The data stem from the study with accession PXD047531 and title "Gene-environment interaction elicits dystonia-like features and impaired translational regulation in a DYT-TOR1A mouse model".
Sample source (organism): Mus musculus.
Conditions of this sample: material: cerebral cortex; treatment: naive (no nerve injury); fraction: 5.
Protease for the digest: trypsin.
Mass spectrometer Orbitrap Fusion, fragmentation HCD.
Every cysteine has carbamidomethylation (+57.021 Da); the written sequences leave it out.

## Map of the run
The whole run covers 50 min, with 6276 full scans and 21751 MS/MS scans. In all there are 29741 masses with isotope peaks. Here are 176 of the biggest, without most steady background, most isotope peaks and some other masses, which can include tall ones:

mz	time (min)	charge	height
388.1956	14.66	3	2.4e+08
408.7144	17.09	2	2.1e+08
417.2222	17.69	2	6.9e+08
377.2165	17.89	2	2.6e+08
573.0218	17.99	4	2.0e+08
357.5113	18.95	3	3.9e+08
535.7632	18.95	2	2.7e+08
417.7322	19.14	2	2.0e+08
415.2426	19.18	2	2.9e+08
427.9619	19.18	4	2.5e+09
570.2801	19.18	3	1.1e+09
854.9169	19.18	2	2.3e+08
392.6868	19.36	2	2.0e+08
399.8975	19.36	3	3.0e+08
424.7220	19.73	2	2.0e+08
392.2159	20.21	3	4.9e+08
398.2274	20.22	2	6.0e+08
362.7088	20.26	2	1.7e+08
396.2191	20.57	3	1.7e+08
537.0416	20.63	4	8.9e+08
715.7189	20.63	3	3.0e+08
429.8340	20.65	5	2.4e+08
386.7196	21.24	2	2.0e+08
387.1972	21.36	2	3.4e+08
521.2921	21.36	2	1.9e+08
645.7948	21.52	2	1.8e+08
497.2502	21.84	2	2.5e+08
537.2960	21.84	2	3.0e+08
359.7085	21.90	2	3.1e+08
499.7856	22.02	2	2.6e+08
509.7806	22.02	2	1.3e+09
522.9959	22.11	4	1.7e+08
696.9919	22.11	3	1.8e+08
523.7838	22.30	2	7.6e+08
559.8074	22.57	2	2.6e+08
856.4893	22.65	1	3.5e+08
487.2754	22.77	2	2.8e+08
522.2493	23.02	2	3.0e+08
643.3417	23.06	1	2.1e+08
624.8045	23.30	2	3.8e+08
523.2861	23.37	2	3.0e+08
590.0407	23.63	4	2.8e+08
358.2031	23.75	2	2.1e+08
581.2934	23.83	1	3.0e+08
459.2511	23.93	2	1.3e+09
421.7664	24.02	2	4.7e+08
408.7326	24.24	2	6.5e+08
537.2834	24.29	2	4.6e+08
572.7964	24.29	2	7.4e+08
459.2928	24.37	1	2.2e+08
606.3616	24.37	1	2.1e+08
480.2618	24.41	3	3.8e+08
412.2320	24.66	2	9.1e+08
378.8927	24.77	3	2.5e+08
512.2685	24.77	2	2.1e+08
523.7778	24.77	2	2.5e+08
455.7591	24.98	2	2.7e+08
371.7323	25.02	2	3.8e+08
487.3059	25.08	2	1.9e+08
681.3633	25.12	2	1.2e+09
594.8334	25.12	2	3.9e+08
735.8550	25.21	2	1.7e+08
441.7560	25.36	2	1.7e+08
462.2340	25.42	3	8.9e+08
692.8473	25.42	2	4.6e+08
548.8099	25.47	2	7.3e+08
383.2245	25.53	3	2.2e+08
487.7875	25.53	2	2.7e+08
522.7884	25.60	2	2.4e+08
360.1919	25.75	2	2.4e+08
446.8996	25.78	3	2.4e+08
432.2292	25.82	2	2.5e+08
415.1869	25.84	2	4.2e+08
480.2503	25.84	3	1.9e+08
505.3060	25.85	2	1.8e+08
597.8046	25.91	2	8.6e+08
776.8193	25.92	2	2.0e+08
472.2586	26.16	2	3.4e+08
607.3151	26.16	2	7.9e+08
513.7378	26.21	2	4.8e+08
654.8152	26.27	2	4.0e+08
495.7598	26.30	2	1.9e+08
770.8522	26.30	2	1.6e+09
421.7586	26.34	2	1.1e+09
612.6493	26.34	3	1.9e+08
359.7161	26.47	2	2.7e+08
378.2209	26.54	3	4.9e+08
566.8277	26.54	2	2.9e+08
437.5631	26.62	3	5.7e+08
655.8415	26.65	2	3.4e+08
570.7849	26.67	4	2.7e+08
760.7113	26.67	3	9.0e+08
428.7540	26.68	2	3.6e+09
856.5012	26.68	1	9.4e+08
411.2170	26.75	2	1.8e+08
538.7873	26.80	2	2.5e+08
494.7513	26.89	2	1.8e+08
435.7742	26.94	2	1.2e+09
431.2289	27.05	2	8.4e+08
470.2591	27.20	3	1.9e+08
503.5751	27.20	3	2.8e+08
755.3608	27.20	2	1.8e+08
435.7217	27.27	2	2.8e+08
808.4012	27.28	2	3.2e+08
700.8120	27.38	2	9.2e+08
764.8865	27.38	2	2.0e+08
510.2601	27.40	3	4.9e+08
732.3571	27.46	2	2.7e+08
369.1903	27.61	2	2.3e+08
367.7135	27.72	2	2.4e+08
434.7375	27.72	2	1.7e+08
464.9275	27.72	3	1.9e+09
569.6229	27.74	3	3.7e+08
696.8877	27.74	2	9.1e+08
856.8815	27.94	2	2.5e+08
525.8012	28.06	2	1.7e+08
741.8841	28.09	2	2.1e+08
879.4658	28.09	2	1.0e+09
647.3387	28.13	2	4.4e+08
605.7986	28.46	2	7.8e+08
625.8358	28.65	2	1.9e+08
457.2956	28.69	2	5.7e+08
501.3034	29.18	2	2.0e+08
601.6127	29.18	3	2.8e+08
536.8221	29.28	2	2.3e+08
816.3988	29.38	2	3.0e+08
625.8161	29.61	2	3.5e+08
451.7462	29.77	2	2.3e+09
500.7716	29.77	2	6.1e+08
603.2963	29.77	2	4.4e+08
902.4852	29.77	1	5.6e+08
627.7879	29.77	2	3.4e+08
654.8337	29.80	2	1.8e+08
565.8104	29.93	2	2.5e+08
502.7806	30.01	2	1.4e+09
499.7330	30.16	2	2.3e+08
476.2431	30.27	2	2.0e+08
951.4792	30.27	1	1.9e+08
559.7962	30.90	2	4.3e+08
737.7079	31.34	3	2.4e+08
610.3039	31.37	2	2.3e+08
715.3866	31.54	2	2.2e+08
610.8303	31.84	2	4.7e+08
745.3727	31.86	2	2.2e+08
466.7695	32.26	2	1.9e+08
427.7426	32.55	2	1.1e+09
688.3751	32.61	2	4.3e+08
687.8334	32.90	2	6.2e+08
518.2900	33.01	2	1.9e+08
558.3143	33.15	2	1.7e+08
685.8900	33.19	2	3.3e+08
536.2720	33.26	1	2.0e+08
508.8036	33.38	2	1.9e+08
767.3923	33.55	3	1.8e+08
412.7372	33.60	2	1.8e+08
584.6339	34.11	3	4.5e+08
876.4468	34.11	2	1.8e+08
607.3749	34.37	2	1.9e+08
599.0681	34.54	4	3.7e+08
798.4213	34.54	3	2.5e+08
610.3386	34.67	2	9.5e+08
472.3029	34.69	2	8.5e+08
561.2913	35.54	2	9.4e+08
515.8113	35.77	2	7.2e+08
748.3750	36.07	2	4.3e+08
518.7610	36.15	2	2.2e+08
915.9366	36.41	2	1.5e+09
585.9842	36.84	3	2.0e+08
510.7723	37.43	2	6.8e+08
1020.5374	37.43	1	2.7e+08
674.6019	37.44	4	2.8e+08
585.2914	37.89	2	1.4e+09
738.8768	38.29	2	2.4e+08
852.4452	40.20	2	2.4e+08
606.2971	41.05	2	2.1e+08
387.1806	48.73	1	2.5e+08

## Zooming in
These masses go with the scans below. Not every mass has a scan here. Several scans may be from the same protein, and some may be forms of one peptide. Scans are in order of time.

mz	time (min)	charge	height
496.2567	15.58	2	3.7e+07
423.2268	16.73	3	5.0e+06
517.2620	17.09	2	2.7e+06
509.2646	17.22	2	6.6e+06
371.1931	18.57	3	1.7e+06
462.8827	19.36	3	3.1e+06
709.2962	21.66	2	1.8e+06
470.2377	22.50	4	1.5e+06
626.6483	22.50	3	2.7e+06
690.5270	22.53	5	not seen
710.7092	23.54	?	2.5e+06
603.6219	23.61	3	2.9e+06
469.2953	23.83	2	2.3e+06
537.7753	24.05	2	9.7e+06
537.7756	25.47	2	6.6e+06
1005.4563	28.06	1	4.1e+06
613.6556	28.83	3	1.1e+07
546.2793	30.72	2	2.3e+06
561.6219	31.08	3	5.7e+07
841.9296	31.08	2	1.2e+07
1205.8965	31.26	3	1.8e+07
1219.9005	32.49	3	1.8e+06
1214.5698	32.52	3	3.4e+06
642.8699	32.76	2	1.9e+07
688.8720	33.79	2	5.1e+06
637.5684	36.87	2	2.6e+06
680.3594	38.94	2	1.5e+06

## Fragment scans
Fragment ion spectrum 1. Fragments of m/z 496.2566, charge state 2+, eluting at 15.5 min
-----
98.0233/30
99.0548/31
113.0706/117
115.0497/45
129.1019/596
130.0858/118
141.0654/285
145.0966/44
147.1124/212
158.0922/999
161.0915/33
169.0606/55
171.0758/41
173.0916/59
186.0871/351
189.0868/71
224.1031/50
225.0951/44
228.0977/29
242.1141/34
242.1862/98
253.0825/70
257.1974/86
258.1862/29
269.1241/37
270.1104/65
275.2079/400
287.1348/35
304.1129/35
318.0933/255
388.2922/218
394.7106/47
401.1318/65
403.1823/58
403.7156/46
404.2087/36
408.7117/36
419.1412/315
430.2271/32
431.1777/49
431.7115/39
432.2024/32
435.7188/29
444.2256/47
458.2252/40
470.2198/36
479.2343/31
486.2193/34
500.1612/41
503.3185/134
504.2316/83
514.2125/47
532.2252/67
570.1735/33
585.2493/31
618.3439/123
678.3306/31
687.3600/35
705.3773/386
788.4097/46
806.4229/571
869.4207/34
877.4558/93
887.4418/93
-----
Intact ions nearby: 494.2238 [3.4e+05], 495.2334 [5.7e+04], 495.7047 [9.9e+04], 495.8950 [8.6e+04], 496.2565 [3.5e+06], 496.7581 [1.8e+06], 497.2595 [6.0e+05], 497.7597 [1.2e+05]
Ions assigned: 147.1124 -> y1 +K | 275.2079 -> y2 +K | 388.2922 -> y3 +I | 503.3185 -> y4 +D | 618.3439 -> y5 +D | 705.3773 -> y6 +S | 806.4229 -> y7 +T | 403.7156 -> y7++ | 877.4558 -> y8 +A | 186.0871 -> b2 +NA | 287.1348 -> b3 +T | 129.1019 -> y1-H2O | 130.0858 -> y1-NH3 | 257.1974 -> y2-H2O | 687.3600 -> y6-H2O | 788.4097 -> y7-H2O | 394.7106 -> y7-H2O++ | 430.2271 -> y8-H2O++ | 169.0606 -> b2-NH3 | 269.1241 -> b3-H2O | 270.1104 -> b3-NH3 | 158.0922 -> a2 | 145.0966 -> internal AT-CO | 161.0915 -> internal TS-CO | 171.0758 -> internal TS-H2O | 173.0916 -> internal AT | 189.0868 -> internal TS | 242.1862 -> internal IK | 304.1129 -> internal TSD | 318.0933 -> internal SDD | 419.1412 -> internal TSDD | 431.1777 -> internal SDDI
Best hit: NATSDDIKK
ID confidence: 0.99
Other candidates: none

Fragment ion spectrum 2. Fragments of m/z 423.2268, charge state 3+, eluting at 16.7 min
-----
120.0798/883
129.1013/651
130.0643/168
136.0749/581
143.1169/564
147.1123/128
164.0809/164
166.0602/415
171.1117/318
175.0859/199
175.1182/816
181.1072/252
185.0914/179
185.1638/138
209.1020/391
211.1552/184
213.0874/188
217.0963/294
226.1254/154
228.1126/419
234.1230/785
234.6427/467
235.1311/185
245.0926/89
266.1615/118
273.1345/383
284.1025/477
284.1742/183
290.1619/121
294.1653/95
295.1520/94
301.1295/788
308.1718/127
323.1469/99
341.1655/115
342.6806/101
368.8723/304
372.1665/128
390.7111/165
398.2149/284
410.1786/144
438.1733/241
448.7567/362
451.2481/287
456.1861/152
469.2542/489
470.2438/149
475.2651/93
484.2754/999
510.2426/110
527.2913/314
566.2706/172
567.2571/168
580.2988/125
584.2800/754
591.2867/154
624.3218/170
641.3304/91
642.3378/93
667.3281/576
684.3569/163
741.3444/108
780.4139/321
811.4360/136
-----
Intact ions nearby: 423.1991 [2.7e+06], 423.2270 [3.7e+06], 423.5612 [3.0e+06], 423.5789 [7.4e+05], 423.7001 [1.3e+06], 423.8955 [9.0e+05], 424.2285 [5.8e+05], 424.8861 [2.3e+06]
Ions assigned: 175.1182 -> y1 +R | 234.6427 -> y3++ +HR | 684.3569 -> y5 +SE | 342.6806 -> y5++ | 448.7567 -> y7++ +VI | 484.2754 -> y8++ +A | 368.8723 -> y9+++ +H | 301.1295 -> b2 +YH | 372.1665 -> b3 +A | 451.2481 -> y3-NH3 | 580.2988 -> y4-NH3 | 290.1619 -> y4-H2O++ | 667.3281 -> y5-NH3 | 780.4139 -> y6-NH3 | 390.7111 -> y6-NH3++ | 475.2651 -> y8-H2O++ | 273.1345 -> a2 | 308.1718 -> internal HAV | 510.2426 -> internal SEHR | 136.0749 -> imm(Y)
Best hit: YHAVISEHRR
ID confidence: 0.99
Other candidates: none

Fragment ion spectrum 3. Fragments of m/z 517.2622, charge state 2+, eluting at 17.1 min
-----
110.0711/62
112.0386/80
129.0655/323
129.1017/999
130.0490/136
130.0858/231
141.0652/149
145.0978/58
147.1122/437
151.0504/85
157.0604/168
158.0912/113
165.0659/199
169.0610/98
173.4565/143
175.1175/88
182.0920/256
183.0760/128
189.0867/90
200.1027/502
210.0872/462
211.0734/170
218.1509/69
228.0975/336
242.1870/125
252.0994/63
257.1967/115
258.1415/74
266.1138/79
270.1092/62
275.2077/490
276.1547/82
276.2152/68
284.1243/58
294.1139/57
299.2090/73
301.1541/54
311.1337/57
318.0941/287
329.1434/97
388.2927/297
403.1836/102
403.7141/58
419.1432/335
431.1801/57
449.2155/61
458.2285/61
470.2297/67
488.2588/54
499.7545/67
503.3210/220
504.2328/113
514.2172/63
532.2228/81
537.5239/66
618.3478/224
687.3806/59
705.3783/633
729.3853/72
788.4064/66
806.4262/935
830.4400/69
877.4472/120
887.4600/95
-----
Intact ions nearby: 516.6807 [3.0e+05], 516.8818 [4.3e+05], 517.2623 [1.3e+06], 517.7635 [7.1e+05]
Against scan 1, the neutral mass is about 42.01 Da heavier. Recurring here: scan 1's y2, y3, y4, y5, y6, y7, y7++ and y8. Shifted by that mass: that scan's b2 to 228.0975, b3 to 329.1434.
Ions assigned: 147.1122 -> y1 +K | 275.2077 -> y2 +K | 388.2927 -> y3 +I | 503.3210 -> y4 +D | 618.3478 -> y5 +D | 705.3783 -> y6 +S | 806.4262 -> y7 +T | 403.7141 -> y7++ | 877.4472 -> y8 +A | 157.0604 -> b1 +(ac)-N | 228.0975 -> b2 +A | 329.1434 -> b3 +T | 129.1017 -> y1-H2O | 130.0858 -> y1-NH3 | 257.1967 -> y2-H2O | 687.3806 -> y6-H2O | 788.4064 -> y7-H2O | 210.0872 -> b2-H2O | 211.0734 -> b2-NH3 | 311.1337 -> b3-H2O | 129.0655 -> a1 | 200.1027 -> a2 | 301.1541 -> a3 | 189.0867 -> internal TS | 242.1870 -> internal IK | 318.0941 -> internal SDD | 419.1432 -> internal TSDD | 431.1801 -> internal SDDI
Best hit: (ac)-NATSDDIKK
ID confidence: 0.90
Other candidates: none

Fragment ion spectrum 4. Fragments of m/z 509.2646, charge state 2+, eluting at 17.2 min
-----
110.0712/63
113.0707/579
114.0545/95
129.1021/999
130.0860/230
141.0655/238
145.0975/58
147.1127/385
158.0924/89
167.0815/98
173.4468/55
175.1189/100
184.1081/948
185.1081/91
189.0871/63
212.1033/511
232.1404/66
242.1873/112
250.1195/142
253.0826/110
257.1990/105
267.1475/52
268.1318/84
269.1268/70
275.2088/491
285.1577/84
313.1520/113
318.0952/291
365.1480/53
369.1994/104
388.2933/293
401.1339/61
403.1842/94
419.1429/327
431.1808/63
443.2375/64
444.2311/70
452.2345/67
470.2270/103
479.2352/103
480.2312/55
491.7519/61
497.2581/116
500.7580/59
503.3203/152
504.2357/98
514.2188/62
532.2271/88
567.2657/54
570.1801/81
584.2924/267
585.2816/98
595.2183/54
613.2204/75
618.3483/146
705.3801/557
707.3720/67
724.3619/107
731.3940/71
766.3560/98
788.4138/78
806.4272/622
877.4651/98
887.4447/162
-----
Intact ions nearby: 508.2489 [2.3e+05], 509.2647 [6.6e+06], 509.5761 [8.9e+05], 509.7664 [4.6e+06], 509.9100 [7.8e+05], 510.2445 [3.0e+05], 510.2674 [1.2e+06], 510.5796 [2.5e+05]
Relative to scan 1, the neutral mass is about 26.02 Da heavier. Recurring here: that scan's y1, y2, y3, y4, y5, y6, y7 and y8. Moved by the same mass: scan 1's b2 to 212.1033, b3 to 313.1520.
Ions assigned: 147.1127 -> y1 +K | 275.2088 -> y2 +K | 388.2933 -> y3 +I | 503.3203 -> y4 +D | 618.3483 -> y5 +D | 705.3801 -> y6 +S | 806.4272 -> y7 +T | 877.4651 -> y8 +A | 141.0655 -> b1 +(+26)-N | 212.1033 -> b2 +A | 313.1520 -> b3 +T | 129.1021 -> y1-H2O | 130.0860 -> y1-NH3 | 257.1990 -> y2-H2O | 788.4138 -> y7-H2O | 113.0707 -> a1 | 184.1081 -> a2 | 285.1577 -> a3 | 189.0871 -> internal TS | 242.1873 -> internal IK | 318.0952 -> internal SDD | 419.1429 -> internal TSDD | 431.1808 -> internal SDDI
Best hit: (+26)-NATSDDIKK
ID confidence: 0.90
Other candidates: none

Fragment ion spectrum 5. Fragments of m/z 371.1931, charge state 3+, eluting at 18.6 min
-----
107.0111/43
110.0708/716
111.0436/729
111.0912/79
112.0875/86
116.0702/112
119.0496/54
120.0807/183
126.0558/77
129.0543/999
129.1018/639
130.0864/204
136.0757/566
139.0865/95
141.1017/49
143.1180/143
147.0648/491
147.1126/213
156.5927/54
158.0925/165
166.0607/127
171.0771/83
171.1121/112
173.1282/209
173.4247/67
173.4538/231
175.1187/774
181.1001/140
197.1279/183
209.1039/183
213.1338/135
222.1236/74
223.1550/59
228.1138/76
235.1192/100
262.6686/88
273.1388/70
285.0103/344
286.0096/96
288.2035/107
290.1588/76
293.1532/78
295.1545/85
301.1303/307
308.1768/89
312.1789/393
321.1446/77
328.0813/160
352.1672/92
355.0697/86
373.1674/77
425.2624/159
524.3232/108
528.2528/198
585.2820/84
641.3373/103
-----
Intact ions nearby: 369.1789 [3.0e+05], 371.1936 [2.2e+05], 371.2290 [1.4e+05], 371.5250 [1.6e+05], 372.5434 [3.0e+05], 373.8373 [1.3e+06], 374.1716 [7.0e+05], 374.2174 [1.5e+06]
Against scan 2, the neutral mass is about 156.10 Da lighter. The peaks in common include scan 2's b2 and y1. Shifted by that mass, divided by the ion's charge: scan 2's y3++ to 156.5927 (y2++ here), y5 to 528.2528 (y4 here).
Ions assigned: 175.1187 -> y1 +R | 312.1789 -> y2 +H | 156.5927 -> y2++ | 528.2528 -> y4 +SE | 641.3373 -> y5 +I | 301.1303 -> b2 +YH | 158.0925 -> y1-NH3 | 295.1545 -> y2-NH3 | 110.0708 -> imm(H) | 112.0875 -> imm(R-NH3) | 136.0757 -> imm(Y)
Best hit: YHAVISEHR
ID confidence: 0.90
Other candidates: none

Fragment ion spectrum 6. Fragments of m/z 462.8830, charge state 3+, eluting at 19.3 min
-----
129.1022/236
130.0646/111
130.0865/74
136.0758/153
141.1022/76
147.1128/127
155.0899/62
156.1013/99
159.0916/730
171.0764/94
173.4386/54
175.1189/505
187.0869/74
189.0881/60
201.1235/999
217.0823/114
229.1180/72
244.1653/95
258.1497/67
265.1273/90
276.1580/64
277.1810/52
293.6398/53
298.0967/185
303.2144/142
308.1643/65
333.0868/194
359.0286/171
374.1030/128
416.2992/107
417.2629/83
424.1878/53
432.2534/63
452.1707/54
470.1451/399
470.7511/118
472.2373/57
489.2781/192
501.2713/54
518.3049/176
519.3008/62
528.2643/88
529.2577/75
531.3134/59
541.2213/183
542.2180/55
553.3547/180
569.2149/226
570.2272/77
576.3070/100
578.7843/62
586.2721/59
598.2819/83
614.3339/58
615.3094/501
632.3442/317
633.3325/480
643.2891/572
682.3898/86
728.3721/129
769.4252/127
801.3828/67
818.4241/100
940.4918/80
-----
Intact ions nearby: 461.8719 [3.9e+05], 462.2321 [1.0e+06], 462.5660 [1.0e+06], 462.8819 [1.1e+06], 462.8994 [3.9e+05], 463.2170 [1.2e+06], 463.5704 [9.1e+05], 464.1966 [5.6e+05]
Ions assigned: 175.1189 -> y1 +R | 303.2144 -> y2 +K | 417.2629 -> y3 +N | 518.3049 -> y4 +T | 632.3442 -> y5 +N | 818.4241 -> y6 +W | 298.0967 -> b2 +HC | 470.1451 -> b4 +GD | 569.2149 -> b5 +V | 501.2713 -> y4-NH3 | 614.3339 -> y5-H2O | 308.1643 -> y5-NH3++ | 541.2213 -> a5 | 333.0868 -> internal CGD | 159.0916 -> imm(W)
Best hit: HCGDVWNTNKR
ID confidence: 0.99
Other candidates: none

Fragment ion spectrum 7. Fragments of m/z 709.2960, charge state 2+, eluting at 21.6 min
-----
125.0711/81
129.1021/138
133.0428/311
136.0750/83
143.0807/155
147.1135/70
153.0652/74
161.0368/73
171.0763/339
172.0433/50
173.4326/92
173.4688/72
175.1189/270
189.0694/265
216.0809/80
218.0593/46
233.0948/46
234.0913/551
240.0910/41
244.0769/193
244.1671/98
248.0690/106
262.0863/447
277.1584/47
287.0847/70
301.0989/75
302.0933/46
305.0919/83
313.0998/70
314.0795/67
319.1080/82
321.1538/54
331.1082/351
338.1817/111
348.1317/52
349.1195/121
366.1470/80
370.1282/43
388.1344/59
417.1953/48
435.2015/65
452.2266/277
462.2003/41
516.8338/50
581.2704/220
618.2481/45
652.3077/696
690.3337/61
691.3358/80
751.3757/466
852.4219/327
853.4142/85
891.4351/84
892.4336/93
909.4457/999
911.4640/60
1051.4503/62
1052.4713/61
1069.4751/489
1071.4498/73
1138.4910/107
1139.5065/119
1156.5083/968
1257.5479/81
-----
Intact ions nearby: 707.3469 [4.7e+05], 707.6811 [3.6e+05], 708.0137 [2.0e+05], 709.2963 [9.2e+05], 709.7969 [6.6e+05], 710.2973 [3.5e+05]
Ions assigned: 175.1189 -> y1 +R | 338.1817 -> y2 +Y | 452.2266 -> y3 +N | 581.2704 -> y4 +E | 652.3077 -> y5 +A | 751.3757 -> y6 +V | 852.4219 -> y7 +T | 909.4457 -> y8 +G | 1069.4751 -> y9 +C | 1156.5083 -> y10 +S | 1257.5479 -> y11 +T | 262.0863 -> b2 +CT | 349.1195 -> b3 +S | 321.1538 -> y2-NH3 | 435.2015 -> y3-NH3 | 891.4351 -> y8-H2O | 1138.4910 -> y10-H2O | 244.0769 -> b2-H2O | 331.1082 -> b3-H2O | 133.0428 -> a1 | 234.0913 -> a2 | 218.0593 -> internal CG | 248.0690 -> internal SC | 301.0989 -> internal CGT-H2O | 305.0919 -> internal SCG | 319.1080 -> internal CGT | 136.0750 -> imm(Y) | 892.4336 -> y8-H2O iso1
Best hit: CTSCGTVAENYR
ID confidence: 0.99
Other candidates: none

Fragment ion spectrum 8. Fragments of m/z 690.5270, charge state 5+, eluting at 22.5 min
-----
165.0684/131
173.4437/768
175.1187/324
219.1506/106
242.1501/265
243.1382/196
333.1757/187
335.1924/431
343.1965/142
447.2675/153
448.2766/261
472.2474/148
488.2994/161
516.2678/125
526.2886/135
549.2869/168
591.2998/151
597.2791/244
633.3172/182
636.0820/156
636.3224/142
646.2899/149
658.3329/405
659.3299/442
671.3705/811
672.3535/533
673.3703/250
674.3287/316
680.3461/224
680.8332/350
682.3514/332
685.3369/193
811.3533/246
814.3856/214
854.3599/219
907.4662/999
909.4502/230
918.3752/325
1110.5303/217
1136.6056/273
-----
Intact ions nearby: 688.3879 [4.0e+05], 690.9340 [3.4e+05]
Ions assigned: -
Best hit: unidentified

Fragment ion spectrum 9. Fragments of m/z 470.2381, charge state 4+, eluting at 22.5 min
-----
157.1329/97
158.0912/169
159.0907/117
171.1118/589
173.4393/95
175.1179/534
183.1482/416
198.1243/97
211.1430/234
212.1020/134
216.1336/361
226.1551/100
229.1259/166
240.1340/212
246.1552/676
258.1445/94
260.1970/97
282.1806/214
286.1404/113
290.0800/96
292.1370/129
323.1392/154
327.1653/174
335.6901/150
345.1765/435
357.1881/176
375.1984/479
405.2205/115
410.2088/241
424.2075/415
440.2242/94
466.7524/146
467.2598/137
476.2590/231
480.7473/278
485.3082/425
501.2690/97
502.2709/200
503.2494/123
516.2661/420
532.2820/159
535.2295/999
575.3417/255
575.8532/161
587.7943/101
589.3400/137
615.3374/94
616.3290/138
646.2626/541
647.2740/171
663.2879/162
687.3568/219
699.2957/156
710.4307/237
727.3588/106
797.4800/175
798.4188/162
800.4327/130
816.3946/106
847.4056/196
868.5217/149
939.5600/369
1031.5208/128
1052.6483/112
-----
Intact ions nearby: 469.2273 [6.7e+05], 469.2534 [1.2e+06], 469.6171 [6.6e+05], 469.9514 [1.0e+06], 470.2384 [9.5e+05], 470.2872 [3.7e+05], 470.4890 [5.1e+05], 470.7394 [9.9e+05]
Ions assigned: 175.1179 -> y1 +R | 246.1552 -> y2 +A | 375.1984 -> y3 +E | 535.2295 -> y4 +C | 663.2879 -> y5 +Q | 216.1336 -> b2 +SK | 345.1765 -> b3 +E | 327.1653 -> b6++ +PNP | 847.4056 -> b8 +GH | 424.2075 -> b8++ | 480.7473 -> b9++ +L | 1031.5208 -> b10 +A | 516.2661 -> b10++ | 158.0912 -> y1-NH3 | 229.1259 -> y2-NH3 | 357.1881 -> y3-H2O | 646.2626 -> y5-NH3 | 323.1392 -> y5-H2O++ | 198.1243 -> b2-H2O | 212.1020 -> internal PN | 240.1340 -> internal KE-H2O | 258.1445 -> internal KE | 290.0800 -> internal CE | 405.2205 -> internal PGHL | 476.2590 -> internal PGHLA | 589.3400 -> internal PGHLAI
Best hit: SKEPNPGHLAIAQCEAR
ID confidence: 0.99
Other candidates: none

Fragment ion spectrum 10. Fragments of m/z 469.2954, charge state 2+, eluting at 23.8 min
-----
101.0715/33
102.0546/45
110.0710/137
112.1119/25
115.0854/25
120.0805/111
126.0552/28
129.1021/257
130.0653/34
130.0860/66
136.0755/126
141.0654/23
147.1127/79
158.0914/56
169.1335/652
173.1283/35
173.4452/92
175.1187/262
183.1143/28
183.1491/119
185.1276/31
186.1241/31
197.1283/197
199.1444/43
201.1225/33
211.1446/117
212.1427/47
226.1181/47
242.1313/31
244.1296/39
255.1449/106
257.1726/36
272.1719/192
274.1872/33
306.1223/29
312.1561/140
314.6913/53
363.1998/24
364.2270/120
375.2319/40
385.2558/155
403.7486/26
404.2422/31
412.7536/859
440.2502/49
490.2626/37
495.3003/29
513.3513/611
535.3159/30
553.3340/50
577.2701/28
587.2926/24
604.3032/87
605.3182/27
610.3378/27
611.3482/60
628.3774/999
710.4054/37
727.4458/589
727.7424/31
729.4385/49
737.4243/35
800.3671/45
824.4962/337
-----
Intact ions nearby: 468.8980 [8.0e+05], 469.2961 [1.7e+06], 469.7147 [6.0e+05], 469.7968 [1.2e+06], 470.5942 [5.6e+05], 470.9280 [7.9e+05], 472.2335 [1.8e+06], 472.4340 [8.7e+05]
Ions assigned: 175.1187 -> y1 +R | 272.1719 -> y2 +P | 385.2558 -> y3 +L | 513.3513 -> y4 +K | 628.3774 -> y5 +D | 314.6913 -> y5++ | 727.4458 -> y6 +V | 364.2270 -> y6++ | 824.4962 -> y7 +P | 412.7536 -> y7++ | 211.1446 -> b2 +IP | 553.3340 -> b5 +VDK | 158.0914 -> y1-NH3 | 255.1449 -> y2-NH3 | 611.3482 -> y5-NH3 | 403.7486 -> y7-H2O++ | 404.2422 -> y7-NH3++ | 183.1491 -> a2 | 169.1335 -> internal PV-CO | 197.1283 -> internal PV | 244.1296 -> internal DK | 312.1561 -> internal PVD | 440.2502 -> internal PVDK
Best hit: IPVDKLPR
ID confidence: 0.99
Other candidates: none

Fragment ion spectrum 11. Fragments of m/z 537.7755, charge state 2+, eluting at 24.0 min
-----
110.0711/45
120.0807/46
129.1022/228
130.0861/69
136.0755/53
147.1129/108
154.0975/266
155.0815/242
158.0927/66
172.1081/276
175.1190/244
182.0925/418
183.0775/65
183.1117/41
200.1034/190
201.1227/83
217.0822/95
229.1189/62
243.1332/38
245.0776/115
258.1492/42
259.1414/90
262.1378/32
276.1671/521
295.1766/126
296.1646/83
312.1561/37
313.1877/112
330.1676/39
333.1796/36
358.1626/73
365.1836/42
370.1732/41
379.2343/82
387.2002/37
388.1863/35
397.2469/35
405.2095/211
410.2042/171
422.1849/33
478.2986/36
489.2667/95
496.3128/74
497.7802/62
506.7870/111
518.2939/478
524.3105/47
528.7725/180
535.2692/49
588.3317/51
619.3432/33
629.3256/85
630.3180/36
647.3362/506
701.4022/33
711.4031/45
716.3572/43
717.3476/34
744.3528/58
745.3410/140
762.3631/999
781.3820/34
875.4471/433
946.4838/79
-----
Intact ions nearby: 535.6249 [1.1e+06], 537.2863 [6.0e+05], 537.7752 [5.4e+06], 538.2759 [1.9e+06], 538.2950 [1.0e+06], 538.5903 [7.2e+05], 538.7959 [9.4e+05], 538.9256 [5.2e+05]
Ions assigned: 175.1190 -> y1 +R | 276.1671 -> y2 +T | 405.2095 -> y3 +E | 518.2939 -> y4 +L | 647.3362 -> y5 +E | 762.3631 -> y6 +D | 875.4471 -> y7 +L | 200.1034 -> b2 +AQ | 313.1877 -> b3 +L | 158.0927 -> y1-NH3 | 259.1414 -> y2-NH3 | 387.2002 -> y3-H2O | 388.1863 -> y3-NH3 | 629.3256 -> y5-H2O | 744.3528 -> y6-H2O | 745.3410 -> y6-NH3 | 182.0925 -> b2-H2O | 183.0775 -> b2-NH3 | 295.1766 -> b3-H2O | 410.2042 -> b4-H2O | 172.1081 -> a2 | 528.7725 -> precursor-H2O++ | 201.1227 -> internal LD-CO | 217.0822 -> internal DE-CO | 229.1189 -> internal LD | 243.1332 -> internal EL | 245.0776 -> internal DE | 358.1626 -> internal LDE
Best hit: AQLDELETR
ID confidence: 0.75
Other candidates: another sequence or form, 0.25

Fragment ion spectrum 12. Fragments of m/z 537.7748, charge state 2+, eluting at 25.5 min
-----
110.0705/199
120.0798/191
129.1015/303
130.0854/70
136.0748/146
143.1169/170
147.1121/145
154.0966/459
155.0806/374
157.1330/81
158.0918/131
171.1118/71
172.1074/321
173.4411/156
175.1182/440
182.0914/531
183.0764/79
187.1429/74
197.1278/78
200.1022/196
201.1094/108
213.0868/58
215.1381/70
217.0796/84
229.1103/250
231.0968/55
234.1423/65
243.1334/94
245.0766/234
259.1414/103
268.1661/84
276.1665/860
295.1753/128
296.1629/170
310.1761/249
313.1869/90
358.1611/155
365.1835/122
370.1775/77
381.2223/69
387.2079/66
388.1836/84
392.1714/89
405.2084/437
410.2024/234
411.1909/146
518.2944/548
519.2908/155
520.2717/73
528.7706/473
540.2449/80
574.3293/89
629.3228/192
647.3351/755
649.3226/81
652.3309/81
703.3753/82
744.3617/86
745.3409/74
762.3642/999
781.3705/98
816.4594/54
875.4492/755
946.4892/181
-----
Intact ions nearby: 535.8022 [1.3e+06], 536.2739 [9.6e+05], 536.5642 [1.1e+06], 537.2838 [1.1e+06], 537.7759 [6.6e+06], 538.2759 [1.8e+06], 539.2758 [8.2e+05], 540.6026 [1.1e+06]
Ions assigned: 175.1182 -> y1 +R | 276.1665 -> y2 +T | 405.2084 -> y3 +E | 518.2944 -> y4 +L | 647.3351 -> y5 +E | 762.3642 -> y6 +D | 875.4492 -> y7 +L | 200.1022 -> b2 +AQ | 313.1869 -> b3 +L | 158.0918 -> y1-NH3 | 259.1414 -> y2-NH3 | 388.1836 -> y3-NH3 | 629.3228 -> y5-H2O | 744.3617 -> y6-H2O | 745.3409 -> y6-NH3 | 182.0914 -> b2-H2O | 183.0764 -> b2-NH3 | 295.1753 -> b3-H2O | 296.1629 -> b3-NH3 | 410.2024 -> b4-H2O | 411.1909 -> b4-NH3 | 652.3309 -> b6-H2O | 781.3705 -> b7-H2O | 172.1074 -> a2 | 528.7706 -> precursor-H2O++ | 213.0868 -> internal ET-H2O | 215.1381 -> internal EL-CO | 217.0796 -> internal DE-CO | 231.0968 -> internal ET | 243.1334 -> internal EL | 245.0766 -> internal DE | 358.1611 -> internal LDE
Best hit: AQLDELETR
ID confidence: 0.70
Other candidates: ALQDELETR, 0.05; another sequence or form, 0.25
These differ by one swap of neighbours.

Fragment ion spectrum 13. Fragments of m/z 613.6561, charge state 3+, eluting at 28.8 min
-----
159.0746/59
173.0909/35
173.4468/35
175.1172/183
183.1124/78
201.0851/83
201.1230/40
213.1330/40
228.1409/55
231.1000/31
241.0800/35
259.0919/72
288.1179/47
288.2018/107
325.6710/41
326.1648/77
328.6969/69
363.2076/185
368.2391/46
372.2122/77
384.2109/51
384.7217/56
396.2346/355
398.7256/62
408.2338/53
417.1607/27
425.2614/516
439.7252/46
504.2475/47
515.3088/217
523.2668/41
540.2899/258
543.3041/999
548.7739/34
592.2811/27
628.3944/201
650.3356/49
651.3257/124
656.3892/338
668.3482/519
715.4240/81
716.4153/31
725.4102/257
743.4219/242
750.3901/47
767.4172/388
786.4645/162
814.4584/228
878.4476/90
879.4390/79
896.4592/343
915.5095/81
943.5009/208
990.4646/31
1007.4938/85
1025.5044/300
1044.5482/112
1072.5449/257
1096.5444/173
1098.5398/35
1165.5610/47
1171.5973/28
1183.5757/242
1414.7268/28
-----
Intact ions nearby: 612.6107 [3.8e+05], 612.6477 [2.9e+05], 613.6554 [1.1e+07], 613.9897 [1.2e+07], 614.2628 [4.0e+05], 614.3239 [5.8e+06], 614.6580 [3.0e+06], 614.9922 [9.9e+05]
Ions assigned: 175.1172 -> y1 +R | 288.2018 -> y2 +L | 425.2614 -> y3 +H | 213.1330 -> y3++ | 540.2899 -> y4 +D | 668.3482 -> y5 +Q | 767.4172 -> y6 +V | 384.2109 -> y6++ | 896.4592 -> y7 +E | 1025.5044 -> y8 +E | 1096.5444 -> y9 +A | 548.7739 -> y9++ | 1183.5757 -> y10 +S | 592.2811 -> y10++ | 396.2346 -> b4 | 543.3041 -> b5 +F | 656.3892 -> b6 +L | 328.6969 -> b6++ | 743.4219 -> b7 +S | 372.2122 -> b7++ | 814.4584 -> b8 +A | 943.5009 -> b9 +E | 1072.5449 -> b10 +E | 1171.5973 -> b11 +V | 650.3356 -> b12++ +Q | 408.2338 -> y3-NH3 | 523.2668 -> y4-NH3 | 651.3257 -> y5-NH3 | 325.6710 -> y5-H2O++ | 326.1648 -> y5-NH3++ | 750.3901 -> y6-NH3 | 878.4476 -> y7-H2O | 879.4390 -> y7-NH3 | 439.7252 -> y7-H2O++ | 1007.4938 -> y8-H2O | 504.2475 -> y8-H2O++ | 1165.5610 -> y10-H2O | 725.4102 -> b7-H2O | 363.2076 -> b7-H2O++ | 398.7256 -> b8-H2O++ | 368.2391 -> a4 | 515.3088 -> a5 | 628.3944 -> a6 | 715.4240 -> a7 | 786.4645 -> a8 | 915.5095 -> a9 | 1044.5482 -> a10 | 159.0746 -> internal SA | 173.0909 -> internal AE-CO | 183.1124 -> internal LS-H2O | 201.0851 -> internal AE | 201.1230 -> internal LS | 231.1000 -> internal EE-CO | 241.0800 -> internal EE-H2O | 259.0919 -> internal EE | 288.1179 -> internal SAE | 417.1607 -> internal SAEE
Best hit: RAPAFLSAEEVQDHLR
ID confidence: 0.99
Other candidates: none

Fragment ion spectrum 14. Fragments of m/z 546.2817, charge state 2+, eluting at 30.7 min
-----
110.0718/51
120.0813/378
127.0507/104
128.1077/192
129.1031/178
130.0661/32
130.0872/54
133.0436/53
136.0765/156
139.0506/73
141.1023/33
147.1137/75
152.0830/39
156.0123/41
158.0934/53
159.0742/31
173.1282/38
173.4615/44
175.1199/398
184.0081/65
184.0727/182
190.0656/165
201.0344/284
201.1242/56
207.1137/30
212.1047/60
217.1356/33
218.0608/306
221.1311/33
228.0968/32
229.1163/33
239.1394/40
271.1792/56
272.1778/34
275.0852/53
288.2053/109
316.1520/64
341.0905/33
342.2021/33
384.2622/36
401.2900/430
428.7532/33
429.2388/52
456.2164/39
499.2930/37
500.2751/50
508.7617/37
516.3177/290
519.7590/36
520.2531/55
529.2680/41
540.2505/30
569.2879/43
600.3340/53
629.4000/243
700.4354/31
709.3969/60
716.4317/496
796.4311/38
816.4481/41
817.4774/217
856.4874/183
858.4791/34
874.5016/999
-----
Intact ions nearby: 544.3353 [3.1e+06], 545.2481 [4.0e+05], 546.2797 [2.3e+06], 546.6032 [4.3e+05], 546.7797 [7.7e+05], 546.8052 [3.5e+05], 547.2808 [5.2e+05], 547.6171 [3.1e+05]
Ions assigned: 175.1199 -> y1 +R | 288.2053 -> y2 +L | 401.2900 -> y3 +L | 516.3177 -> y4 +D | 629.4000 -> y5 +L | 716.4317 -> y6 +S | 817.4774 -> y7 +T | 874.5016 -> y8 +G | 218.0608 -> b2 +GC | 275.0852 -> b3 +G | 158.0934 -> y1-NH3 | 271.1792 -> y2-NH3 | 384.2622 -> y3-NH3 | 499.2930 -> y4-NH3 | 856.4874 -> y8-H2O | 428.7532 -> y8-H2O++ | 429.2388 -> y8-NH3++ | 508.7617 -> y9-H2O++ | 190.0656 -> a2 | 173.1282 -> internal SL-CO | 201.1242 -> internal SL | 316.1520 -> internal SLD | 342.2021 -> internal LDL | 133.0436 -> imm(C(cam))
Best hit: GCGTSLDLLR
ID confidence: 0.99
Other candidates: none

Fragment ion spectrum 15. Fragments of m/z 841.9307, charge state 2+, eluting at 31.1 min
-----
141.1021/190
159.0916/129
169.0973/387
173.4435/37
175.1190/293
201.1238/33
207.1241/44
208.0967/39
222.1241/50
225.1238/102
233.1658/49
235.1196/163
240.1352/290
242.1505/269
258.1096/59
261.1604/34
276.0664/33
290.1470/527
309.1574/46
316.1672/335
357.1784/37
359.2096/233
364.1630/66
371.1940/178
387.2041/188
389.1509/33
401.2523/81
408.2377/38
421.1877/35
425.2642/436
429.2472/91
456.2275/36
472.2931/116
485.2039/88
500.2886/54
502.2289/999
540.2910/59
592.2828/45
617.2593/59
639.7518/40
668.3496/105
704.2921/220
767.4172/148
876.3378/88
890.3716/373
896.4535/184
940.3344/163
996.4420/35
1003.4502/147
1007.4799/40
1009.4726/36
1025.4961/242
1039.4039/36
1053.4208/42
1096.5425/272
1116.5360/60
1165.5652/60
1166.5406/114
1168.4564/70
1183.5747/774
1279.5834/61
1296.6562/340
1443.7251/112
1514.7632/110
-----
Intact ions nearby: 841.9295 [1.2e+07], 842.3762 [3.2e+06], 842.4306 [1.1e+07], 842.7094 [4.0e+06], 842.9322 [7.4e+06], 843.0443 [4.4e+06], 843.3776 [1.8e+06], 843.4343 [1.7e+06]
Relative to scan 13, the neutral mass is about 156.10 Da lighter. The peaks in common include that scan's y3, y4, y5, y6, y7, y8, y9 and y10. Moved by the same mass: scan 13's b4 to 240.1352 (b3 here), b5 to 387.2041 (b4 here), b6 to 500.2886 (b5 here).
Ions assigned: 175.1190 -> y1 +R | 425.2642 -> y3 +HL | 540.2910 -> y4 +D | 668.3496 -> y5 +Q | 767.4172 -> y6 +V | 896.4535 -> y7 +E | 1025.4961 -> y8 +E | 1096.5425 -> y9 +A | 1183.5747 -> y10 +S | 1296.6562 -> y11 +L | 1443.7251 -> y12 +F | 1514.7632 -> y13 +A | 169.0973 -> b2 +AP | 240.1352 -> b3 +A | 387.2041 -> b4 +F | 500.2886 -> b5 +L | 408.2377 -> y3-NH3 | 1165.5652 -> y10-H2O | 1166.5406 -> y10-NH3 | 222.1241 -> b3-H2O | 141.1021 -> a2 | 359.2096 -> a4 | 472.2931 -> a5 | 201.1238 -> internal LS | 233.1658 -> internal FL-CO | 261.1604 -> internal FL | 316.1672 -> internal PAF | 357.1784 -> internal EVQ | 429.2472 -> internal PAFL
Best hit: APAFLSAEEVQDHLR
ID confidence: 0.99
Other candidates: none
Another precursor seems to contribute: LQEVPHEGPM(ox)CDLLWSDPDDR/3 at m/z 842.38, with 242.1505 -> b2 | 290.1470 -> y2 | 371.1940 -> b3 | 502.2289 -> y4 | 890.3716 -> y7 | 1003.4502 -> y8 | 1116.5360 -> y9

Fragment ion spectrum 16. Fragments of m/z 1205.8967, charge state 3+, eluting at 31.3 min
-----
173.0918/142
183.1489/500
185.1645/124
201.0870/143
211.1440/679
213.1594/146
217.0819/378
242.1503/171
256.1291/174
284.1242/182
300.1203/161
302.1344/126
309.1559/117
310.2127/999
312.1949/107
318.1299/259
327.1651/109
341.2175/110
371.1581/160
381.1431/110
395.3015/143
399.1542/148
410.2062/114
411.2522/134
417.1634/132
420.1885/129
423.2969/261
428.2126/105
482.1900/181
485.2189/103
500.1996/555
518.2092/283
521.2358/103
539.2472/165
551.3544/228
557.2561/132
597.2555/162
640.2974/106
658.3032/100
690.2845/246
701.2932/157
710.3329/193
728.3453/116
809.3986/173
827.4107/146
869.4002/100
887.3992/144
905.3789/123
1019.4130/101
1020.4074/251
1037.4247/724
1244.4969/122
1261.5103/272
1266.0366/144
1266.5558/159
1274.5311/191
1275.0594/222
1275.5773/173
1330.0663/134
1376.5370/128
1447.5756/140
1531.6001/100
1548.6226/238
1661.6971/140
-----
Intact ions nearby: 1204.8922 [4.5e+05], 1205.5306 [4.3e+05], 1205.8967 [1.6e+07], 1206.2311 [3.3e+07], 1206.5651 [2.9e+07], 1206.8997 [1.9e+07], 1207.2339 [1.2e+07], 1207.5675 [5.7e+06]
Ions assigned: 690.2845 -> y6 | 1037.4247 -> y9 +PSY | 1261.5103 -> y11 +SH | 1376.5370 -> y12 +D | 1447.5756 -> y13 +A | 1548.6226 -> y14 +T | 1661.6971 -> y15 +L | 201.0870 -> b2 +EA | 302.1344 -> b3 +T | 417.1634 -> b4 +D | 518.2092 -> b5 +T | 728.3453 -> b7 +PI | 827.4107 -> b8 +V | 1019.4130 -> y9-H2O | 1020.4074 -> y9-NH3 | 1244.4969 -> y11-NH3 | 1531.6001 -> y14-NH3 | 1266.0366 -> y24-NH3++ | 1330.0663 -> y25-NH3++ | 284.1242 -> b3-H2O | 399.1542 -> b4-H2O | 500.1996 -> b5-H2O | 597.2555 -> b6-H2O | 710.3329 -> b7-H2O | 809.3986 -> b8-H2O | 173.0918 -> a2 | 183.1489 -> internal PI-CO | 185.1645 -> internal IV-CO | 211.1440 -> internal PI | 213.1594 -> internal IV | 217.0819 -> internal TD | 242.1503 -> internal IQ | 256.1291 -> internal PAS | 300.1203 -> internal TDT-H2O | 310.2127 -> internal PIV | 318.1299 -> internal TDT | 327.1651 -> internal PASA | 341.2175 -> internal VIQ | 423.2969 -> internal PIVI | 428.2126 -> internal PASAT | 551.3544 -> internal PIVIQ | 557.2561 -> internal PASATE
Best hit: EATDTPIVIQPASATETTQLTADSHPSYHTDGFN
ID confidence: 0.90
Other candidates: none

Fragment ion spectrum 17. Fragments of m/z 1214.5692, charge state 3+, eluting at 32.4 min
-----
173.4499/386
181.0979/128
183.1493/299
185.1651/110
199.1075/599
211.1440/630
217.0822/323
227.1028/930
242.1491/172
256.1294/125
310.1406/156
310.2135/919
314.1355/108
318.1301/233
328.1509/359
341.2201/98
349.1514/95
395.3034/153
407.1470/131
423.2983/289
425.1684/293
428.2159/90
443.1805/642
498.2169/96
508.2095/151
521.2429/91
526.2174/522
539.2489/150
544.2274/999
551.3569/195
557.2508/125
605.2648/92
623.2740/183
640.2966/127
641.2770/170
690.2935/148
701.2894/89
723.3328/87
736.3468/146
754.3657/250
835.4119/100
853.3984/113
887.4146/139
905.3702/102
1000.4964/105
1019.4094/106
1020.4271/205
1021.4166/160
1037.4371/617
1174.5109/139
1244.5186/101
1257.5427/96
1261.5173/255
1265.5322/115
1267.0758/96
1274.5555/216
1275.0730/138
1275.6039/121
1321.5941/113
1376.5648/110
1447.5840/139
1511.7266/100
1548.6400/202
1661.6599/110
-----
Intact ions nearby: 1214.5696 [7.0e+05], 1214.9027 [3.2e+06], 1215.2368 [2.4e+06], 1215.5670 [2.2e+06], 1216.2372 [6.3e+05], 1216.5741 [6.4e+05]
Ions assigned: 690.2935 -> y6 | 1037.4371 -> y9 +PSY | 1174.5109 -> y10 +H | 1261.5173 -> y11 +S | 1376.5648 -> y12 +D | 1447.5840 -> y13 +A | 1548.6400 -> y14 +T | 1274.5555 -> y24++ | 227.1028 -> b2 +(+26)-EA | 328.1509 -> b3 +T | 443.1805 -> b4 +D | 544.2274 -> b5 +T | 641.2770 -> b6 +P | 754.3657 -> b7 +I | 1019.4094 -> y9-H2O | 1244.5186 -> y11-NH3 | 310.1406 -> b3-H2O | 425.1684 -> b4-H2O | 526.2174 -> b5-H2O | 623.2740 -> b6-H2O | 736.3468 -> b7-H2O | 835.4119 -> b8-H2O | 199.1075 -> a2 | 183.1493 -> internal PI-CO | 211.1440 -> internal PI | 217.0822 -> internal TD | 242.1491 -> internal IQ | 256.1294 -> internal PAS | 310.2135 -> internal PIV | 314.1355 -> internal DTP | 318.1301 -> internal TDT | 341.2201 -> internal VIQ | 423.2983 -> internal PIVI | 428.2159 -> internal PASAT | 551.3569 -> internal PIVIQ | 701.2894 -> internal PSYHTD
Best hit: (+26)-EATDTPIVIQPASATETTQLTADSHPSYHTDGFN
ID confidence: 0.40
Other candidates: another sequence or form, 0.60

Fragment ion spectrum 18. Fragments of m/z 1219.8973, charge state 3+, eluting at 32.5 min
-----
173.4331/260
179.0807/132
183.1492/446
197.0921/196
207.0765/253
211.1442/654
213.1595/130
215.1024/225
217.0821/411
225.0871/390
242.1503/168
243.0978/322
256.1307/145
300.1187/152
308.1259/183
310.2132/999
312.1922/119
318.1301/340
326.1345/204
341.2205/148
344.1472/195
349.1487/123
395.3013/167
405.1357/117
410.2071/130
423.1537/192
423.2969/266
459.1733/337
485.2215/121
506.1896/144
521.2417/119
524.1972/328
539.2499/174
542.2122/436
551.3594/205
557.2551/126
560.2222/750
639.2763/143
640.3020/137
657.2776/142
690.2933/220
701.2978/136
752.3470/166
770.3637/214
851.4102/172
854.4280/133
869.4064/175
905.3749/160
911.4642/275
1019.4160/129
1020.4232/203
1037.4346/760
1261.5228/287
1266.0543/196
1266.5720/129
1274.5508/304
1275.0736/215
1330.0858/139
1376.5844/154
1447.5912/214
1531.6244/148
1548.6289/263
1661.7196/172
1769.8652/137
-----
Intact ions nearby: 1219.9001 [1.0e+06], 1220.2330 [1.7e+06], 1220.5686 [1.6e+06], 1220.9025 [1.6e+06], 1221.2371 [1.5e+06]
Ions assigned: 690.2933 -> y6 | 1037.4346 -> y9 +PSY | 1261.5228 -> y11 +SH | 1447.5912 -> y13 +AD | 1548.6289 -> y14 +T | 1661.7196 -> y15 +L | 1274.5508 -> y24++ | 243.0978 -> b2 +(ac)-EA | 344.1472 -> b3 +T | 459.1733 -> b4 +D | 560.2222 -> b5 +T | 657.2776 -> b6 +P | 770.3637 -> b7 +I | 1019.4160 -> y9-H2O | 1020.4232 -> y9-NH3 | 1531.6244 -> y14-NH3 | 1266.0543 -> y24-NH3++ | 1330.0858 -> y25-NH3++ | 225.0871 -> b2-H2O | 326.1345 -> b3-H2O | 542.2122 -> b5-H2O | 752.3470 -> b7-H2O | 851.4102 -> b8-H2O | 215.1024 -> a2 | 183.1492 -> internal PI-CO | 211.1442 -> internal PI | 213.1595 -> internal IV | 217.0821 -> internal TD | 242.1503 -> internal IQ | 256.1307 -> internal PAS | 300.1187 -> internal TDT-H2O | 310.2132 -> internal PIV | 312.1922 -> internal TPI | 318.1301 -> internal TDT | 341.2205 -> internal VIQ | 423.2969 -> internal PIVI | 551.3594 -> internal PIVIQ | 557.2551 -> internal PASATE
Best hit: (ac)-EATDTPIVIQPASATETTQLTADSHPSYHTDGFN
ID confidence: 0.40
Other candidates: another sequence or form, 0.60

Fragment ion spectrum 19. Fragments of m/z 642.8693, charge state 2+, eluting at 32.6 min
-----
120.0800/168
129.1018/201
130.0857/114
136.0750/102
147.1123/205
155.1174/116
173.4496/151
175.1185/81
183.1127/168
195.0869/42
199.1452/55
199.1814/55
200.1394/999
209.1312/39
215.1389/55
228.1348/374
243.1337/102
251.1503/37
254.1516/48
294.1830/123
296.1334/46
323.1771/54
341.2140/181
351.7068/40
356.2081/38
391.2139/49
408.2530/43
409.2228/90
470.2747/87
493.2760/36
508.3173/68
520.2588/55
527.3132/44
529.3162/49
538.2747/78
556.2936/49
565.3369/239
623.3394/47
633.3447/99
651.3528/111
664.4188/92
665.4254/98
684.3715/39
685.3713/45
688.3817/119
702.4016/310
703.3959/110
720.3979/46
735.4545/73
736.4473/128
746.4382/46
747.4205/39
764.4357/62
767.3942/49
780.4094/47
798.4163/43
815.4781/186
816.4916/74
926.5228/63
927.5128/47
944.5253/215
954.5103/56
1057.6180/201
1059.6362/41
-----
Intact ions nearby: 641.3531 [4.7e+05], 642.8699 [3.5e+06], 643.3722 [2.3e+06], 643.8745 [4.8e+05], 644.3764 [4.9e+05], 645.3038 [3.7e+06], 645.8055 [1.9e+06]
Ions assigned: 147.1123 -> y1 +K | 294.1830 -> y2 +F | 508.3173 -> y4 +TL | 565.3369 -> y5 +G | 702.4016 -> y6 +H | 351.7068 -> y6++ | 815.4781 -> y7 +I | 944.5253 -> y8 +E | 1057.6180 -> y9 +L | 529.3162 -> y9++ | 228.1348 -> b2 +NL | 341.2140 -> b3 +L | 720.3979 -> b6 +EIH | 129.1018 -> y1-H2O | 130.0857 -> y1-NH3 | 684.3715 -> y6-H2O | 685.3713 -> y6-NH3 | 926.5228 -> y8-H2O | 927.5128 -> y8-NH3 | 200.1394 -> a2 | 195.0869 -> internal HG | 215.1389 -> internal TL | 243.1337 -> internal LE | 251.1503 -> internal IH | 409.2228 -> internal IHGT | 493.2760 -> internal LEIH | 120.0800 -> imm(F)
Best hit: NLLEIHGTLFK
ID confidence: 0.99
Other candidates: none

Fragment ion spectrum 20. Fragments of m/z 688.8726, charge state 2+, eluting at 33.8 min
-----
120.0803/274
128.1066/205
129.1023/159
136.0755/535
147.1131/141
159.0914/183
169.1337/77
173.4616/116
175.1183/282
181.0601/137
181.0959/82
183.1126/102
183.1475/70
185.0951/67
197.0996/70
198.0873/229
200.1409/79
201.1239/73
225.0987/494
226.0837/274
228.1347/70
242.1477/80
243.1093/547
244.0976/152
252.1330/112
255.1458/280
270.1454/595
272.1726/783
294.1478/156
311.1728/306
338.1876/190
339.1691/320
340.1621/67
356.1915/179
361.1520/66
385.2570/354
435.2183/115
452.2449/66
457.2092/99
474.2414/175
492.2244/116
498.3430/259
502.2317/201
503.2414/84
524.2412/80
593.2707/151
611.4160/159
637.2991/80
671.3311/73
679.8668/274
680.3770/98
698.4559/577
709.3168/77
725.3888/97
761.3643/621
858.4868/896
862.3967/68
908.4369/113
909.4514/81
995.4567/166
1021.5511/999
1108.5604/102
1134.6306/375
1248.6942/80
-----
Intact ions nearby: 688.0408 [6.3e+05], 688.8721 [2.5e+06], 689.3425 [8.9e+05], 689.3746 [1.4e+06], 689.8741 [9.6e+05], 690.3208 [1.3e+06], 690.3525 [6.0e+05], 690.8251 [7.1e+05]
Ions assigned: 175.1183 -> y1 +R | 272.1726 -> y2 +P | 385.2570 -> y3 +I | 498.3430 -> y4 +I | 611.4160 -> y5 +L | 698.4559 -> y6 +S | 858.4868 -> y7 +C | 1021.5511 -> y8 +Y | 1134.6306 -> y9 +I | 1248.6942 -> y10 +N | 243.1093 -> b2 +QN | 356.1915 -> b3 +I | 255.1458 -> y2-NH3 | 225.0987 -> b2-H2O | 226.0837 -> b2-NH3 | 338.1876 -> b3-H2O | 339.1691 -> b3-NH3 | 502.2317 -> b4-NH3 | 679.8668 -> precursor-H2O++ | 183.1126 -> internal SL-H2O | 200.1409 -> internal NI-CO | 201.1239 -> internal SL | 228.1347 -> internal NI | 361.1520 -> internal CSL | 474.2414 -> internal CSLI | 136.0755 -> imm(Y)
Best hit: QNIYCSLIIPR
ID confidence: 0.99
Other candidates: none

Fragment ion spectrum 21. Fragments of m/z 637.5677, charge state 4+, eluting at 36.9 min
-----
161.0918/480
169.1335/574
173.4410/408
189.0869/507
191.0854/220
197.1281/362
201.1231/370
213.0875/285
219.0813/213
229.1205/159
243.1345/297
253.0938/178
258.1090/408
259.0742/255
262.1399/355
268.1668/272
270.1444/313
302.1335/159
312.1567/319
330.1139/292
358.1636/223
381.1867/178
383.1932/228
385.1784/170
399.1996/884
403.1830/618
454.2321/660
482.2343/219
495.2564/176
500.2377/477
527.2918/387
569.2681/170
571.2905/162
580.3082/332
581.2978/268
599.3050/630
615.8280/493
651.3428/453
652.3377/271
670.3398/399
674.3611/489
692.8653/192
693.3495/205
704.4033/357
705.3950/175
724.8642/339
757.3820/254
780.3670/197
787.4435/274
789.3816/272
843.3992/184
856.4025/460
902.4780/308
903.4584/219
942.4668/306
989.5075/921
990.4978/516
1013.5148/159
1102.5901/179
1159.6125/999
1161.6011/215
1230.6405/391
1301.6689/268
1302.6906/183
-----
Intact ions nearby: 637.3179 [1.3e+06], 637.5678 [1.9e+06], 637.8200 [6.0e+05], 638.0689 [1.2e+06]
Ions assigned: 262.1399 -> y2 +DK | 399.1996 -> y3 +H | 527.2918 -> y4 +K | 674.3611 -> y5 +F | 787.4435 -> y6 +I | 902.4780 -> y7 +D | 989.5075 -> y8 +S | 495.2564 -> y8++ | 1102.5901 -> y9 +L | 1159.6125 -> y10 +G | 580.3082 -> y10++ | 1230.6405 -> y11 +A | 615.8280 -> y11++ | 1301.6689 -> y12 +A | 651.3428 -> y12++ | 724.8642 -> y13++ +M(ox) | 789.3816 -> y14++ +E | 189.0869 -> b2 +TS | 403.1830 -> b4 +VD | 500.2377 -> b5 +P | 599.3050 -> b6 +V | 670.3398 -> b7 +A | 856.4025 -> b9 +AD | 381.1867 -> y3-H2O | 692.8653 -> y13-CH4SO++ | 757.3820 -> y14-CH4SO++ | 270.1444 -> b3-H2O | 581.2978 -> b6-H2O | 652.3377 -> b7-H2O | 161.0918 -> a2 | 169.1335 -> internal PV-CO | 191.0854 -> internal M(ox)A-CO | 197.1281 -> internal PV | 201.1231 -> internal LS | 213.0875 -> internal DP | 219.0813 -> internal M(ox)A | 229.1205 -> internal DL | 243.1345 -> internal LE | 253.0938 -> internal HD | 258.1090 -> internal AAD | 268.1668 -> internal PVA | 302.1335 -> internal SVD | 312.1567 -> internal VDP | 358.1636 -> internal DLE | 383.1932 -> internal DPVA | 454.2321 -> internal PVAAD
Best hit: TSVDPVAADLEM(ox)AAGLSDIFKHDK picked at isotope +1
ID confidence: 0.99
Other candidates: none

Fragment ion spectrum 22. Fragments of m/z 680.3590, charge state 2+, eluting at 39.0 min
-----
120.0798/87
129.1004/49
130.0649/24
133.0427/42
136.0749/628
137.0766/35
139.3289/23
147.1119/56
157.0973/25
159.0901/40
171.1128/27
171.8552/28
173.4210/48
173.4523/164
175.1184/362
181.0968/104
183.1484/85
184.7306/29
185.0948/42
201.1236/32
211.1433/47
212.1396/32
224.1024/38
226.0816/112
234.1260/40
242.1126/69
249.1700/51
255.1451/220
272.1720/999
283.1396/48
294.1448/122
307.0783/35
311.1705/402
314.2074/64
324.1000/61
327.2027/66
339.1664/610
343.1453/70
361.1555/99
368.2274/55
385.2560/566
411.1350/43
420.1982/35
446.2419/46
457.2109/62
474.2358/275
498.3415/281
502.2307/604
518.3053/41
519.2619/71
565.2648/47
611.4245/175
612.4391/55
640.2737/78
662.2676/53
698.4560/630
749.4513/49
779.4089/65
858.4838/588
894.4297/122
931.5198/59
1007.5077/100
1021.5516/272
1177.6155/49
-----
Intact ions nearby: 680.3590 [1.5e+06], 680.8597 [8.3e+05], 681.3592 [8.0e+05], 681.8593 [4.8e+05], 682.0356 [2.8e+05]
Compared with scan 20, this peptide measures about 17.03 Da lighter. Shared peaks include scan 20's y1, y2, y3, y4, y5, y6, y7 and y8. Moved by the same mass: that scan's b2 to 226.0816, b3 to 339.1664.
Ions assigned: 175.1184 -> y1 +R | 272.1720 -> y2 +P | 385.2560 -> y3 +I | 498.3415 -> y4 +I | 611.4245 -> y5 +L | 698.4560 -> y6 +S | 858.4838 -> y7 +C | 1021.5516 -> y8 +Y | 226.0816 -> b2 +(pyro)-QN | 339.1664 -> b3 +I | 502.2307 -> b4 +Y | 255.1451 -> y2-NH3 | 368.2274 -> y3-NH3 | 311.1705 -> a3 | 474.2358 -> a4 | 183.1484 -> internal IP-CO | 201.1236 -> internal SL | 211.1433 -> internal IP | 314.2074 -> internal SLI | 324.1000 -> internal YC | 343.1453 -> internal CSL-H2O | 361.1555 -> internal CSL | 411.1350 -> internal YCS | 133.0427 -> imm(C(cam)) | 136.0749 -> imm(Y) | 137.0766 -> imm(Y) iso1
Best hit: (pyro)-QNIYCSLIIPR
ID confidence: 0.99
Other candidates: none

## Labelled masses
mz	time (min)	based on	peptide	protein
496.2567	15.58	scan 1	NATSDDIKK	Dnajc5
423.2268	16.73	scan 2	YHAVISEHRR	Ccdc127
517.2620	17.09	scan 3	(ac)-NATSDDIKK	Dnajc5
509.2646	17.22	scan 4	(+26)-NATSDDIKK	Dnajc5
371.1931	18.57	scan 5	YHAVISEHR	Ccdc127
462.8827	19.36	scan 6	HCGDVWNTNKR	Ccdc127
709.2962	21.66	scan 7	CTSCGTVAENYR	Sirt5
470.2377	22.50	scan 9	SKEPNPGHLAIAQCEAR	Sirt5
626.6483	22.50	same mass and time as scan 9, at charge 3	SKEPNPGHLAIAQCEAR	Sirt5
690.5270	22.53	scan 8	unlabelled	-
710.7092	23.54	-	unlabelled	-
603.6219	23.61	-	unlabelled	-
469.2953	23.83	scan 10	IPVDKLPR	Sirt5
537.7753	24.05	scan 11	AQLDELETR (uncertain)	-
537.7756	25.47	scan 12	AQLDELETR (uncertain)	-
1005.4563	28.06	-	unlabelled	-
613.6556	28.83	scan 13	RAPAFLSAEEVQDHLR	Crym
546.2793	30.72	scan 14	GCGTSLDLLR	Mrpl15
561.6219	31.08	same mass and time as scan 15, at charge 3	APAFLSAEEVQDHLR	Crym
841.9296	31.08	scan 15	APAFLSAEEVQDHLR	Crym
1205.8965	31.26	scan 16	EATDTPIVIQPASATETTQLTADSHPSYHTDGFN	Dnajc5
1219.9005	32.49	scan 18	(ac)-EATDTPIVIQPASATETTQLTADSHPSYHTDGFN (only a guess)	Dnajc5, if the peptide is right
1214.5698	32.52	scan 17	(+26)-EATDTPIVIQPASATETTQLTADSHPSYHTDGFN (only a guess)	Dnajc5, if the peptide is right
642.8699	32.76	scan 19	NLLEIHGTLFK	Sirt5
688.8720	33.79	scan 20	QNIYCSLIIPR	Ccdc127
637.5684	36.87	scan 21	TSVDPVAADLEM(ox)AAGLSDIFKHDK picked at isotope +1	Ccdc127
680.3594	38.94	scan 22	(pyro)-QNIYCSLIIPR	Ccdc127

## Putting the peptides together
- Scans 1, 3, 4 and 16: 2 peptides of DnaJ homolog subfamily C member 5 (Dnajc5, P60904). These scans cover residues 25-33 and 165-198 of its 198 residues. Scans 17 and 18 may belong here too.
- Scans 2, 5, 6, 20, 21 and 22: 5 peptides of Coiled-coil domain-containing protein 127 (Ccdc127, Q3TC33). These scans cover residues 74-83, 170-180 and 194-228 of its 260 residues.
- Scans 7, 9, 10 and 19: 4 peptides of NAD-dependent protein deacylase sirtuin-5, mitochondrial (Sirt5, Q8K2C6). These scans cover residues 111-127, 153-163, 166-177 and 199-206 of its 310 residues.
- Scans 13 and 15: 2 peptides of Ketimine reductase mu-crystallin (Crym, O54983). These scans cover residues 3-18 of its 313 residues.